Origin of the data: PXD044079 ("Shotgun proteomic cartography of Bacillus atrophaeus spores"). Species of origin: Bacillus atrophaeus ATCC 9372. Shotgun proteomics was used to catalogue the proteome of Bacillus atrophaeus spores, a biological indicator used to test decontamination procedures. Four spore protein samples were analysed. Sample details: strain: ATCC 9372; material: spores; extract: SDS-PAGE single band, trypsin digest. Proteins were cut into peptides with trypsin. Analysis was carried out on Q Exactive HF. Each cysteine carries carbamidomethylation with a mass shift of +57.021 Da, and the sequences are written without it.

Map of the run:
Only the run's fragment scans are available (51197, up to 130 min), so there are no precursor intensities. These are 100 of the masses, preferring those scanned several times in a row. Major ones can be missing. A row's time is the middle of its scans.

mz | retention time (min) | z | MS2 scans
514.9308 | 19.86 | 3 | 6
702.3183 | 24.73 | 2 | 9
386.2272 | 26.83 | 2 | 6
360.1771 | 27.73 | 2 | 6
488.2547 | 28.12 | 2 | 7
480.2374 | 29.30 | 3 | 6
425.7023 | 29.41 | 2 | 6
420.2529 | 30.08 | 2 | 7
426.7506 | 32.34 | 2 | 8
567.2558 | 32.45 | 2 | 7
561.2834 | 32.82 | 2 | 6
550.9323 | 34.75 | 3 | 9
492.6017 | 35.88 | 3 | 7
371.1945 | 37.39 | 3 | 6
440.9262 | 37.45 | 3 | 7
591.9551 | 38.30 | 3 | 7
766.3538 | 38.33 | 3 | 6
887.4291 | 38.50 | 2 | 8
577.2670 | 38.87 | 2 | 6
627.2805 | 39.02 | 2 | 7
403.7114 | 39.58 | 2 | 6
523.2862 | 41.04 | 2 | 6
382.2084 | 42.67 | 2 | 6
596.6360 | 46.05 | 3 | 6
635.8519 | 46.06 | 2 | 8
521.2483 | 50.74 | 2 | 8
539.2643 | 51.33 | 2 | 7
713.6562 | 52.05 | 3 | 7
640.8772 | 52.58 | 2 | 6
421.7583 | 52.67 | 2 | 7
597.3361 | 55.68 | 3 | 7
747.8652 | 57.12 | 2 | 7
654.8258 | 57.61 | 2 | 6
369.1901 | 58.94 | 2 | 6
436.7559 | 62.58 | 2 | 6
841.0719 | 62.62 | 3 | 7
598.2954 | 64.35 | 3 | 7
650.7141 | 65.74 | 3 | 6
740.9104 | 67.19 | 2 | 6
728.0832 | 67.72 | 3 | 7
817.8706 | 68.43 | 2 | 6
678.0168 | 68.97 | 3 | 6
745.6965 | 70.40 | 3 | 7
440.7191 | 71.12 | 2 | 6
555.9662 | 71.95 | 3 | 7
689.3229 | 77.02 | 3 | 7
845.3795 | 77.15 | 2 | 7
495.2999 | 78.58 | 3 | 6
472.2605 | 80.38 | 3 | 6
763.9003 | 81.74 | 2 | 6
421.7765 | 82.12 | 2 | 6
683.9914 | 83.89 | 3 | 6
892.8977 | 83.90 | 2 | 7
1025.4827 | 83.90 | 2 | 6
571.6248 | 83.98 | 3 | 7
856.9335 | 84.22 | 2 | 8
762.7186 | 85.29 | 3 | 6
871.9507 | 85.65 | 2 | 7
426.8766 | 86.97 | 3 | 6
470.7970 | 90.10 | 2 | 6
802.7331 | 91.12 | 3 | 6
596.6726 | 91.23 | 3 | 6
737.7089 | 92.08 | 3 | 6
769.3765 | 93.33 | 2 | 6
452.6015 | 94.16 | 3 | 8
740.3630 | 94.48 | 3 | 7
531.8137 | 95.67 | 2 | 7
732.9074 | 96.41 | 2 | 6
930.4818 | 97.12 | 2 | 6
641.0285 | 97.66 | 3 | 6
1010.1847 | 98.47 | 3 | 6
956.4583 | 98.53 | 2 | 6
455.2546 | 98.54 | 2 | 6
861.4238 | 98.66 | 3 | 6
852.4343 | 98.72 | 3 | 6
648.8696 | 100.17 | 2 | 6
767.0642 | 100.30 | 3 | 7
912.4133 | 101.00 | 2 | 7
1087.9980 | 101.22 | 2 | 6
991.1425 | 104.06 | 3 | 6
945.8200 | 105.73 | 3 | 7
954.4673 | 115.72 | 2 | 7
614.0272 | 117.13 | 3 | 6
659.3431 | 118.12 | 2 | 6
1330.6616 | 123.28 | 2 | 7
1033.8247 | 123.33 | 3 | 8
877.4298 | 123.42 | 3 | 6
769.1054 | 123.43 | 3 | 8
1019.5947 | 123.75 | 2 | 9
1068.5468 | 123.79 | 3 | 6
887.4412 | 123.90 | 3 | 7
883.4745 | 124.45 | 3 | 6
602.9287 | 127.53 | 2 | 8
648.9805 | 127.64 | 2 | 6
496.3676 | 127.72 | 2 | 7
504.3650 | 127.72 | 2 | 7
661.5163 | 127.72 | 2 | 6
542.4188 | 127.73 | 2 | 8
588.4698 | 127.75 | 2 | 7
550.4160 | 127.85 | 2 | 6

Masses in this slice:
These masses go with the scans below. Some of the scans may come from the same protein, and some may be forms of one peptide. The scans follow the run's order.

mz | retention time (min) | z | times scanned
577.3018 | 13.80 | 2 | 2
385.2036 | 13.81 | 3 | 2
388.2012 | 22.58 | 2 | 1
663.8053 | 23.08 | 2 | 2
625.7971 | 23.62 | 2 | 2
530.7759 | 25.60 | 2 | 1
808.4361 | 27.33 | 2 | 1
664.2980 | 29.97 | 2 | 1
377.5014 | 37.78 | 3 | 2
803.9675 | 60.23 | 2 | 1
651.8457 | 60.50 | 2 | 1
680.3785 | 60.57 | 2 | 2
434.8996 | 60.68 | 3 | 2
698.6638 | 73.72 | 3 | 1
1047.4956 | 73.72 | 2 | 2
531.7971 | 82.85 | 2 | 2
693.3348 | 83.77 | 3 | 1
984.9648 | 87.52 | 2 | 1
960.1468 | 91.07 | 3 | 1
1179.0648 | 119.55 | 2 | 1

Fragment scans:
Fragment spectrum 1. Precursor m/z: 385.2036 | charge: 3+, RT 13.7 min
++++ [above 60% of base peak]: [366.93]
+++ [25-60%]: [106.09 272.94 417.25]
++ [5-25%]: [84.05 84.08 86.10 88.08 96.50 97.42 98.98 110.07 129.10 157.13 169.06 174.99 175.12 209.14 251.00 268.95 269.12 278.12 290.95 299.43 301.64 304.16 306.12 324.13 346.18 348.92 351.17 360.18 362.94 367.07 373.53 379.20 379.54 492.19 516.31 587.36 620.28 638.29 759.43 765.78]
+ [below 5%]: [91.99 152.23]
Assignment: EGHADKVIER
Confidence: 0.99
Could also be: none
Protein: Monooxygenase (BATR1942_01160, A0ABN3Z619)
Annotation: y1 (175.12), y2 (304.16), y3 (417.25), y4 (516.31), y6 (759.43), b3 (324.13), b6 (638.29), b2-18 (169.06), b3-18 (306.12), b5-18 (492.19), b6-18 (620.28), b7-18^2+ (360.18), parent-18^3+ (379.20), immonium E-18 (84.05), immonium K-17 (84.08), immonium L/I (86.10), immonium H (110.07), parent-18^3+ M+1 (379.54)

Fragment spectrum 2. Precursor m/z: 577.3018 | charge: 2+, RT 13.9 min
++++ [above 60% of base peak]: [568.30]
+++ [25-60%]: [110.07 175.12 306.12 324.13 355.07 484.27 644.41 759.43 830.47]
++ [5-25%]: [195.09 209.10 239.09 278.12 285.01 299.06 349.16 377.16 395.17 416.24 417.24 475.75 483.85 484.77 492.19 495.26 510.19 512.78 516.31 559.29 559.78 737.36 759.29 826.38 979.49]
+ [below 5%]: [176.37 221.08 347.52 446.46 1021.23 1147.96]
The same neutral mass as scan 1, at another charge and at about the same time. The peaks in common include scan 1's b3, y1, y3, y4 and y6.
Assignment: EGHADKVIER
Confidence: 0.99
Could also be: none
Protein: Monooxygenase (BATR1942_01160, A0ABN3Z619)
Annotation: y1 (175.12), y3 (417.24), y4 (516.31), y5 (644.41), y6 (759.43), y7 (830.47), y8^2+ (484.27), y9^2+ (512.78), b3 (324.13), b4 (395.17), b5 (510.19), b7 (737.36), b9 (979.49), y8-17^2+ (475.75), b3-18 (306.12), b4-18 (377.16), b5-18 (492.19), parent-18^2+ (568.30), int. GH (195.09), int. HA (209.10), immonium H (110.07)

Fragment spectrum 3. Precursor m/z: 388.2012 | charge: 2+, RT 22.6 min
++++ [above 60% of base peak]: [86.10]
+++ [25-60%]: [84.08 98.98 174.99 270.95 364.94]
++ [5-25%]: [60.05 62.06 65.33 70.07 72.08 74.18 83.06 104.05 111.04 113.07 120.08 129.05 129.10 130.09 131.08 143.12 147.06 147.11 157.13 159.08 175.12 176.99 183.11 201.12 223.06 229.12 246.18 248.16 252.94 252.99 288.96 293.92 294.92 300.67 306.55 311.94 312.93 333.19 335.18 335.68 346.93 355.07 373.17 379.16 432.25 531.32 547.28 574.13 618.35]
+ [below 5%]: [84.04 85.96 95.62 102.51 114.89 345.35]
Assignment: LDDVSAR
Confidence: 0.95
Could also be: none
Protein: Putative cysteine ligase BshC (bshC, A0ABN3Z9N7)
Annotation: y1 (175.12), y3 (333.19), y4 (432.25), y5 (547.28), b2 (229.12), a2 (201.12), int. DVSA (373.17), immonium S (60.05), immonium V (72.08), immonium L/I (86.10)

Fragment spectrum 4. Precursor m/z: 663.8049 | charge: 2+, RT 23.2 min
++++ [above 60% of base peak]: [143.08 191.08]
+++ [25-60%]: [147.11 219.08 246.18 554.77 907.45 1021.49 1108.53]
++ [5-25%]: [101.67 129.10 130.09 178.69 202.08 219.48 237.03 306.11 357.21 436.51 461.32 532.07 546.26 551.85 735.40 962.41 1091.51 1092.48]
Assignment: SMSNGDTMKEVK
Confidence: 0.99
Could also be: none
Protein: Peptidyl-prolyl cis-trans isomerase (BATR1942_09585, A0ABM5LY82)
Annotation: y1 (147.11), y2 (246.18), y6 (735.40), y8 (907.45), y9 (1021.49), y10 (1108.53), y10^2+ (554.77), b2 (219.08), b3 (306.11), y1-18 (129.10), y1-17 (130.09), y3-18 (357.21), y10-17 (1091.51), y10-17^2+ (546.26), a2 (191.08), int. SN (202.08)

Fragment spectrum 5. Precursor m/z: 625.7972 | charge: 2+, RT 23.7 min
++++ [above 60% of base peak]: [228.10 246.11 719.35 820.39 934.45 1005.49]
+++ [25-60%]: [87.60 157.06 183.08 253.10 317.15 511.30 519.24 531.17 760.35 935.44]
Assignment: SSAANTSLDQEK
Confidence: 0.90
Could also be: none
Protein: Putative cysteine ligase BshC (bshC, A0ABN3Z9N7)
Annotation: y4 (519.24), y6 (719.35), y7 (820.39), y8 (934.45), y9 (1005.49), b3 (246.11), b4 (317.15), b2-18 (157.06), b3-18 (228.10)

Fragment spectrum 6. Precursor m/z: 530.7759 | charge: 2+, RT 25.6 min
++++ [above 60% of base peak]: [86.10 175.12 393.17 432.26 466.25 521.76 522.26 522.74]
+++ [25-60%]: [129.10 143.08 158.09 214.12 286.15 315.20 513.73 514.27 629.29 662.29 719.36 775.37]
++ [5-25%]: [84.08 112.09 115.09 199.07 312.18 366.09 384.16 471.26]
Compared with scan 3, this peptide measures about 285.15 Da heavier. Shared peaks include scan 3's y1 and y4. Moved by the same mass: that scan's b2 to 514.27 (b4 here).
Assignment: ERLDDVSAR
Confidence: 0.90
Could also be: none
Protein: Putative cysteine ligase BshC (bshC, A0ABN3Z9N7)
Annotation: y1 (175.12), y4 (432.26), y8^2+ (466.25), b2 (286.15), b4 (514.27), b5 (629.29), y1-17 (158.09), parent-18^2+ (521.76), parent-17^2+ (522.26), immonium L/I (86.10), immonium R-17 (112.09)

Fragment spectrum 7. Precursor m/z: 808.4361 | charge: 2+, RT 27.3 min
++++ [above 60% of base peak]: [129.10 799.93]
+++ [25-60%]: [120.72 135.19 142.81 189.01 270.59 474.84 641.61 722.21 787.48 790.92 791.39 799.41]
Assignment: KVPGMGGAMELAQKAK
Confidence: 0.60
Could also be: none
Protein: Acyloate-acetoacetate CoA-transferase (BATR1942_08580, A0ABN3ZAU0), if the peptide is right
Annotation: y7 (787.48), y1-18 (129.10), parent-17^2+ (799.93)

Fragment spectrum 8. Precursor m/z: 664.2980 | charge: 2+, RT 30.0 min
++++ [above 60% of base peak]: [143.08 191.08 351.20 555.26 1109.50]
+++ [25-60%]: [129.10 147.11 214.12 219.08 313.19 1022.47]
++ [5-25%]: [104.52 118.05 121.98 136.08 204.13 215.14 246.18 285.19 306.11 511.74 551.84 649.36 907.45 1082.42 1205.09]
Against scan 4, this peptide measures about 0.99 Da heavier. The peaks in common include scan 4's b2, b3, y1, y2 and y8. Shifted by that mass, divided by the ion's charge: that scan's y9 to 1022.47, y10 to 1109.50, y10^2+ to 555.26.
Assignment: SMSN(+0.98)GDTMKEVK
Confidence: 0.80
Could also be: none
Protein: Peptidyl-prolyl cis-trans isomerase (BATR1942_09585, A0ABM5LY82), if the peptide is right
Annotation: y1 (147.11), y2 (246.18), y8 (907.45), y9 (1022.47), y9^2+ (511.74), y10 (1109.50), y10^2+ (555.26), b2 (219.08), b3 (306.11), b10 (1082.42), y1-18 (129.10), a2 (191.08)

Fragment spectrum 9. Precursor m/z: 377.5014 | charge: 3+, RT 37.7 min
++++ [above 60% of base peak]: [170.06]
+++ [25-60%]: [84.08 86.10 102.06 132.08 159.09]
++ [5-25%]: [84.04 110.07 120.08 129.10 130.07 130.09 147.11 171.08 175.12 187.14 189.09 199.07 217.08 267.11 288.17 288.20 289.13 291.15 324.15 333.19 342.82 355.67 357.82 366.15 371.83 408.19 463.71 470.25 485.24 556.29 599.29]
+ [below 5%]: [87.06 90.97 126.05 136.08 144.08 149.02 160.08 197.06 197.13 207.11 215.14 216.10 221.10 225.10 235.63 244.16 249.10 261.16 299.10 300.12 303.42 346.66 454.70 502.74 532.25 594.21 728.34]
Assignment: WESEEHWK
Confidence: 0.99
Could also be: none
Protein: Monooxygenase (BATR1942_01160, A0ABN3Z619)
Annotation: y1 (147.11), y2 (333.19), y3 (470.25), y3^2+ (235.63), y4 (599.29), y5 (728.34), y6^2+ (408.19), y1-18 (129.10), y1-17 (130.09), y4-18^2+ (291.15), y5-18^2+ (355.67), y7-18^2+ (463.71), parent-17^3+ (371.83), immonium E-18 (84.04), immonium K-17 (84.08), immonium E (102.06), immonium H (110.07), immonium W (159.09)

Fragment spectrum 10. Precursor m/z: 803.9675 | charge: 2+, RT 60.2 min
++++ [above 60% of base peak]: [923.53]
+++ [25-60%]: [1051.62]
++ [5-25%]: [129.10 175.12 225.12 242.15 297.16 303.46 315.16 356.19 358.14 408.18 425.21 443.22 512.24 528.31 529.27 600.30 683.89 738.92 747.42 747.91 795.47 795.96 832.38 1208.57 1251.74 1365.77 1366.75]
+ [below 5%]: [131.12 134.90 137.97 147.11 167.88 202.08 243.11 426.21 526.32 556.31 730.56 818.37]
Assignment: IQNSIKPLLAPQER
Confidence: 0.99
Could also be: none
Protein: Putative cysteine ligase BshC (bshC, A0ABN3Z9N7)
Annotation: y1 (175.12), y4 (529.27), y5 (600.30), y8 (923.53), y9 (1051.62), y9^2+ (526.32), y11 (1251.74), y12 (1365.77), y13^2+ (747.42), b2 (242.15), b3 (356.19), b4 (443.22), b5 (556.31), y4-17 (512.24), y13-17^2+ (738.92), b2-17 (225.12), b4-18 (425.21), b4-17 (426.21), a5 (528.31), int. NS (202.08), int. QN (243.11), int. APQ (297.16), int. NSI (315.16)

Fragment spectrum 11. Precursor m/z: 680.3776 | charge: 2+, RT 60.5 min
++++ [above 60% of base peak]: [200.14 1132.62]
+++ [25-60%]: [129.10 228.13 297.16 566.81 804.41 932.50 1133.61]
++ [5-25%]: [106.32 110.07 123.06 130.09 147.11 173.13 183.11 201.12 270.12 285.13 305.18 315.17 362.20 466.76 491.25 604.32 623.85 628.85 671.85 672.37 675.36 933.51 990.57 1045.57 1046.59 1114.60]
Assignment: NISLKEAIEGGTK
Confidence: 0.99
Could also be: none
Protein: Putative cysteine ligase BshC (bshC, A0ABN3Z9N7)
Annotation: y1 (147.11), y3 (305.18), y4 (362.20), y5 (491.25), y6 (604.32), y7 (675.36), y8 (804.41), y9 (932.50), y9^2+ (466.76), y10 (1045.57), y11 (1132.62), y11^2+ (566.81), b2 (228.13), b3 (315.17), y1-18 (129.10), y1-17 (130.09), y11-18 (1114.60), b3-18 (297.16), a2 (200.14), parent-17^2+ (671.85), int. IS-28 (173.13), int. IS-18 (183.11), int. IS (201.12)

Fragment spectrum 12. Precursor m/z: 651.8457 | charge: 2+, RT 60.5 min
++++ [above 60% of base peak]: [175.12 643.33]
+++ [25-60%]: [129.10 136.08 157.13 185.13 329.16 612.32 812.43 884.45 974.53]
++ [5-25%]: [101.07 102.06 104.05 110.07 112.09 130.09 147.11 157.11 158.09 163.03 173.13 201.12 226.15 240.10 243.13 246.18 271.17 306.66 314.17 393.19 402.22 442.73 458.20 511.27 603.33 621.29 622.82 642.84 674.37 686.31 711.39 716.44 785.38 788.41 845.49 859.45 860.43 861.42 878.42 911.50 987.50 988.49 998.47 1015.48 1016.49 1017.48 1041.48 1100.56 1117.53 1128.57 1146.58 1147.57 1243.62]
Assignment: RGDEEVVVMIR
Confidence: 0.99
Could also be: none
Protein: Monooxygenase (BATR1942_01160, A0ABN3Z619)
Annotation: y1 (175.12), y6 (716.44), y7 (845.49), y8 (974.53), y10 (1146.58), b3 (329.16), b4 (458.20), b6 (686.31), b7 (785.38), b7^2+ (393.19), b8 (884.45), b8^2+ (442.73), b9 (1015.48), b10 (1128.57), y1-18 (157.11), y1-17 (158.09), y2-17 (271.17), y3-17 (402.22), b9-17 (998.47), parent-18^2+ (642.84), parent-17^2+ (643.33), immonium E (102.06), immonium M (104.05), immonium R-17 (112.09)

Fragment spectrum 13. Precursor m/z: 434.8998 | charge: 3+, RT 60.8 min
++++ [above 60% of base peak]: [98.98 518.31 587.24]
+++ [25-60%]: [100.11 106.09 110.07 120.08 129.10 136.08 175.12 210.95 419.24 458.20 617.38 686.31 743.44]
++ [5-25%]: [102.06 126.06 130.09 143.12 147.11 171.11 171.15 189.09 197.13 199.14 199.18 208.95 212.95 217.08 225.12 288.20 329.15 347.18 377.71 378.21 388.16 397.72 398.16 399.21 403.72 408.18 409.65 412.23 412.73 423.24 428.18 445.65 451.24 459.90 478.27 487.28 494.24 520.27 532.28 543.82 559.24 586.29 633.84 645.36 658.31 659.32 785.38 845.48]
Same neutral mass as scan 12, at another charge and at about the same time. The peaks in common include scan 12's b3, b4, b6, b7 and y1.
Assignment: RGDEEVVVMIR
Confidence: 0.99
Could also be: none
Protein: Monooxygenase (BATR1942_01160, A0ABN3Z619)
Annotation: y1 (175.12), y2 (288.20), y3 (419.24), y4 (518.31), y5 (617.38), b3 (329.15), b4 (458.20), b5 (587.24), b6 (686.31), b7 (785.38), a5 (559.24), a6 (658.31), immonium E (102.06)

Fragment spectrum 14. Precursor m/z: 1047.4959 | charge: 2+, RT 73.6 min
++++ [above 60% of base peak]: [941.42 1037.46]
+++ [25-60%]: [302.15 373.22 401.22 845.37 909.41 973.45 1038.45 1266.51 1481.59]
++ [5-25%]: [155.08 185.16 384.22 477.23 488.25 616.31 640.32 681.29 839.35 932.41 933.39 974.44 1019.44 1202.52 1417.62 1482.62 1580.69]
Assignment: VIPGFVSQGGDPTGTGM(+15.99)GGSEK
Confidence: 0.90
Could also be: none
Protein: Peptidyl-prolyl cis-trans isomerase (BATR1942_09585, A0ABM5LY82)
Annotation: y5 (477.23), y7 (681.29), y9 (839.35), y11 (1037.46), y14 (1266.51), y16 (1481.59), y17 (1580.69), y20^2+ (941.42), y11-64 (973.45), y11-18 (1019.44), y16-64 (1417.62), y20-18^2+ (932.41), a2 (185.16), int. PG (155.08), int. PGF (302.15), int. PGFV (401.22), int. PGFVS (488.25), int. PGFVSQ (616.31)

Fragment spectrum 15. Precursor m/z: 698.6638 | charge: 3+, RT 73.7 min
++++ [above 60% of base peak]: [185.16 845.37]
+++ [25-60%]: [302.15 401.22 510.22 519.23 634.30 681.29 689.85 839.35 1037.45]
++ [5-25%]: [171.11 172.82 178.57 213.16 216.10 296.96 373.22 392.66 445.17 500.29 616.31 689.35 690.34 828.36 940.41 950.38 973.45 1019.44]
The same neutral mass as scan 14, in a different charge state and at about the same time. Shared peaks include that scan's y7, y9 and y11.
Assignment: VIPGFVSQGGDPTGTGM(+15.99)GGSEK
Confidence: 0.60
Could also be: none
Protein: Peptidyl-prolyl cis-trans isomerase (BATR1942_09585, A0ABM5LY82), if the peptide is right
Annotation: y7 (681.29), y9 (839.35), y10 (940.41), y11 (1037.45), y11^2+ (519.23), b2 (213.16), y11-18 (1019.44), y11-18^2+ (510.22), a2 (185.16), int. GTG (216.10), int. PGF (302.15), int. PGFV (401.22), int. PGFVSQ (616.31)

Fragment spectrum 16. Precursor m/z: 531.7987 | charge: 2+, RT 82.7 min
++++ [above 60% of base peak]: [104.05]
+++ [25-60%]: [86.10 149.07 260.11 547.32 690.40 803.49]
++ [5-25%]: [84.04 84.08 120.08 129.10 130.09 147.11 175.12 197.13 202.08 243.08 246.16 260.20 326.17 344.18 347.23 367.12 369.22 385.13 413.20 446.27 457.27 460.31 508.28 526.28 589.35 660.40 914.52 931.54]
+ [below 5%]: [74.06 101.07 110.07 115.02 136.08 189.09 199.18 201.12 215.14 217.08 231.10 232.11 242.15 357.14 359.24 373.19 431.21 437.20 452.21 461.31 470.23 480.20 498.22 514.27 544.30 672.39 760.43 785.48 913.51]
Assignment: MQLTELSIK
Confidence: 0.99
Could also be: none
Protein: Putative cysteine ligase BshC (bshC, A0ABN3Z9N7)
Annotation: y1 (147.11), y2 (260.20), y3 (347.23), y4 (460.31), y5 (589.35), y6 (690.40), y7 (803.49), y8 (931.54), b2 (260.11), b3 (373.19), y1-18 (129.10), y1-17 (130.09), y6-18 (672.39), y7-18 (785.48), y8-17 (914.52), y8-18^2+ (457.27), b2-17 (243.08), a2 (232.11), int. LT-18 (197.13), int. LS (201.12), int. LT (215.14), int. TE (231.10), int. QL (242.15), int. LTE-18 (326.17), int. LTE (344.18), int. TELS (431.21), immonium T (74.06), immonium E-18 (84.04), immonium K-17 (84.08), immonium L/I (86.10), immonium Q (101.07), immonium M (104.05)

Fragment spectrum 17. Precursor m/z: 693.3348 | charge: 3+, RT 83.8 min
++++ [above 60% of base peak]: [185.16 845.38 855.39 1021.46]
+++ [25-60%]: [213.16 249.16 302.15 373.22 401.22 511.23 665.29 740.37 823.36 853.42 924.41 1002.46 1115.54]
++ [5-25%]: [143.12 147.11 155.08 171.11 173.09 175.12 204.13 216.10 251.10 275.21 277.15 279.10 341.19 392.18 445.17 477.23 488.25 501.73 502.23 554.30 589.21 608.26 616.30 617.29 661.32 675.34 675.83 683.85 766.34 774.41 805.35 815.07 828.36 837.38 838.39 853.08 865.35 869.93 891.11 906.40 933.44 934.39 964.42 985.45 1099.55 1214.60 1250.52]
Compared with scan 14, this peptide measures about 15.99 Da lighter. Recurring here: that scan's y5. Moved by the same mass: that scan's y7 to 665.29, y9 to 823.36, y11 to 1021.46, y14 to 1250.52.
Assignment: VIPGFVSQGGDPTGTGMGGSEK
Confidence: 0.90
Could also be: none
Protein: Peptidyl-prolyl cis-trans isomerase (BATR1942_09585, A0ABM5LY82)
Annotation: y1 (147.11), y5 (477.23), y6 (608.26), y7 (665.29), y8 (766.34), y9 (823.36), y10 (924.41), y11 (1021.46), y11^2+ (511.23), y14 (1250.52), b2 (213.16), y3-18^2+ (173.09), y9-18 (805.35), y10-18 (906.40), y11-18^2+ (502.23), a2 (185.16), int. GTG (216.10), int. PGF (302.15), int. PGFV (401.22), int. PGFVS (488.25)

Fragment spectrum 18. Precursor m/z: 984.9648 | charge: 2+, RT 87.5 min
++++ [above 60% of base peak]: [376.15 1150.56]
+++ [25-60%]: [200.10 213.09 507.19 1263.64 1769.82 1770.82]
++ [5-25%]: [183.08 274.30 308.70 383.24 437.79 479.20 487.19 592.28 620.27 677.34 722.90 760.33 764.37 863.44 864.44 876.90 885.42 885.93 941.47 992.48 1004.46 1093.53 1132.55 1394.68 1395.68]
Assignment: AQPDYMLGTEVSMYHVK
Confidence: 0.99
Could also be: none
Protein: Monooxygenase (BATR1942_01160, A0ABN3Z619)
Annotation: y3 (383.24), y5 (677.34), y6 (764.37), y7 (863.44), y8 (992.48), y9 (1093.53), y10 (1150.56), y11 (1263.64), y12 (1394.68), y15 (1769.82), y15^2+ (885.42), b2 (200.10), y10-18 (1132.55), y15-17^2+ (876.90), b2-17 (183.08), int. PD (213.09), int. PDY (376.15), int. PDYM (507.19), int. PDYML (620.27), y7 M+1 (864.44), y12 M+1 (1395.68), y15 M+1 (1770.82)

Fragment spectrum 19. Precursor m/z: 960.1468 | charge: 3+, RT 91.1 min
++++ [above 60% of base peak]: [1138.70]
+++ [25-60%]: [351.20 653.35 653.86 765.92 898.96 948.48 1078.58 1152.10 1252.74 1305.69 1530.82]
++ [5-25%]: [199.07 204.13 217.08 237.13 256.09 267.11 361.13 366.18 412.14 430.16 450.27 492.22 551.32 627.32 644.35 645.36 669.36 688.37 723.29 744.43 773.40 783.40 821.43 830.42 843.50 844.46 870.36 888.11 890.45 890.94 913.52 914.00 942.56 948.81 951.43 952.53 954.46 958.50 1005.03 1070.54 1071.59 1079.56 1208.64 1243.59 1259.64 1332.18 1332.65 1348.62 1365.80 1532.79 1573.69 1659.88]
Assignment: DTGSSQFFIVHEPQPHLNGVHTVFGK
Confidence: 0.99
Could also be: none
Protein: Peptidyl-prolyl cis-trans isomerase (BATR1942_09585, A0ABM5LY82)
Annotation: y2 (204.13), y3 (351.20), y4 (450.27), y5 (551.32), y6 (688.37), y8 (844.46), y9 (958.50), y10 (1071.59), y11 (1208.64), y12 (1305.69), y12^2+ (653.35), y14 (1530.82), y14^2+ (765.92), y15 (1659.88), y15^2+ (830.42), y16^2+ (898.96), y17^2+ (948.48), y18^2+ (1005.03), y19^2+ (1078.58), y20^2+ (1152.10), y22^2+ (1259.64), y24^3+ (888.11), b2 (217.08), b4 (361.13), b7 (723.29), b8 (870.36), b12 (1348.62), b14 (1573.69), y12-18^2+ (644.35), y15-18^2+ (821.43), y16-17^2+ (890.45), b2-18 (199.07), b3-18 (256.09), b5-18 (430.16), parent-17^3+ (954.46), int. VH (237.13), int. VHE (366.18), int. HEPQ (492.22), y12^2+ M+1 (653.86)
Likely co-fragmented peptide: ALEQNLNPVVVVNKIDR, 2+, precursor 961.05. Ions: b6 (669.36), y6 (744.43), b7 (783.40), y7 (843.50)

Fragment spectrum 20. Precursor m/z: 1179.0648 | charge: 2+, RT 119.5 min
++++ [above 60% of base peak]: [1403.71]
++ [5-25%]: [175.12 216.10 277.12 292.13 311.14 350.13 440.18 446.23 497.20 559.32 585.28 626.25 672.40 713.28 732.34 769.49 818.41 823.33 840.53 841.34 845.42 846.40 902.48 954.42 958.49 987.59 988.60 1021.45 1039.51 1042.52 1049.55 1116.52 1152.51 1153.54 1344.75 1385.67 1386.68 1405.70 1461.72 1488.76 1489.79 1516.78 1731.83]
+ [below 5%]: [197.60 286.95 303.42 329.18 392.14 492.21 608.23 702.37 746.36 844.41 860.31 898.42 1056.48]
Assignment: DAYFESQIPEQFTELINNAK
Confidence: 0.99
Could also be: none
Protein: Putative cysteine ligase BshC (bshC, A0ABN3Z9N7)
Annotation: y4 (446.23), y5 (559.32), y6 (672.40), y8 (902.48), y9 (1049.55), y12 (1403.71), y12^2+ (702.37), y13 (1516.78), b3 (350.13), b4 (497.20), b5 (626.25), b6 (713.28), b7 (841.34), b8 (954.42), y12-17 (1386.68), b5-18 (608.23), b7-18 (823.33), int. SQ (216.10), int. FE (277.12), int. YF (311.14), int. SQI (329.18), int. YFE (440.18), int. FESQ (492.21)

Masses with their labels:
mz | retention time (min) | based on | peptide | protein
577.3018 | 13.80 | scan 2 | EGHADKVIER | Monooxygenase (A0ABN3Z619)
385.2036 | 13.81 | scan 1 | EGHADKVIER | Monooxygenase (A0ABN3Z619)
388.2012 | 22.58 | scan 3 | LDDVSAR | bshC
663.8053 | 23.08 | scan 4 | SMSNGDTMKEVK | Peptidyl-prolyl cis-trans isomerase (A0ABM5LY82)
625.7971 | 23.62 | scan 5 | SSAANTSLDQEK | bshC
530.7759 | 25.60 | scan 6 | ERLDDVSAR | bshC
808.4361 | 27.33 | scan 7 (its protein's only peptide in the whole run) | KVPGMGGAMELAQKAK (uncertain) | Acyloate-acetoacetate CoA-transferase (A0ABN3ZAU0), if the peptide is right (rests on one peptide)
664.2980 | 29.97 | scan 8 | SMSN(+0.98)GDTMKEVK (uncertain) | Peptidyl-prolyl cis-trans isomerase (A0ABM5LY82), if the peptide is right
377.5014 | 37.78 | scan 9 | WESEEHWK | Monooxygenase (A0ABN3Z619)
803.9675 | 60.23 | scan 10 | IQNSIKPLLAPQER | bshC
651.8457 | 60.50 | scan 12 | RGDEEVVVMIR | Monooxygenase (A0ABN3Z619)
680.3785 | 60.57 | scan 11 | NISLKEAIEGGTK | bshC
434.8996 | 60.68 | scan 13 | RGDEEVVVMIR | Monooxygenase (A0ABN3Z619)
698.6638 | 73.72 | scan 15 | VIPGFVSQGGDPTGTGM(+15.99)GGSEK (uncertain) | Peptidyl-prolyl cis-trans isomerase (A0ABM5LY82), if the peptide is right
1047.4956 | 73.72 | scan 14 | VIPGFVSQGGDPTGTGM(+15.99)GGSEK | Peptidyl-prolyl cis-trans isomerase (A0ABM5LY82)
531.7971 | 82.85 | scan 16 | MQLTELSIK | bshC
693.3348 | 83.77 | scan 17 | VIPGFVSQGGDPTGTGMGGSEK | Peptidyl-prolyl cis-trans isomerase (A0ABM5LY82)
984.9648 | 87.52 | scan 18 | AQPDYMLGTEVSMYHVK | Monooxygenase (A0ABN3Z619)
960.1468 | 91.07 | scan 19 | DTGSSQFFIVHEPQPHLNGVHTVFGK | Peptidyl-prolyl cis-trans isomerase (A0ABM5LY82)
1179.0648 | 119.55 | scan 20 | DAYFESQIPEQFTELINNAK | bshC

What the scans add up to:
- Scans 1, 2, 9, 12, 13 and 18: 4 peptides of Monooxygenase (BATR1942_01160, A0ABN3Z619). These scans cover residues 12-21, 46-64 and 83-99 of its 107 residues.
- Scans 3, 5, 6, 10, 11, 16 and 20: 7 peptides of Putative cysteine ligase BshC (bshC, A0ABN3Z9N7). These scans cover residues 1-9, 41-49, 164-175, 395-407, 411-430 and 491-504 of its 539 residues.
- Scans 4, 14, 17 and 19: 3 peptides of Peptidyl-prolyl cis-trans isomerase (BATR1942_09585, A0ABM5LY82). These scans cover residues 48-69, 95-120 and 130-141 of its 146 residues. Scans 8 and 15 may belong here too.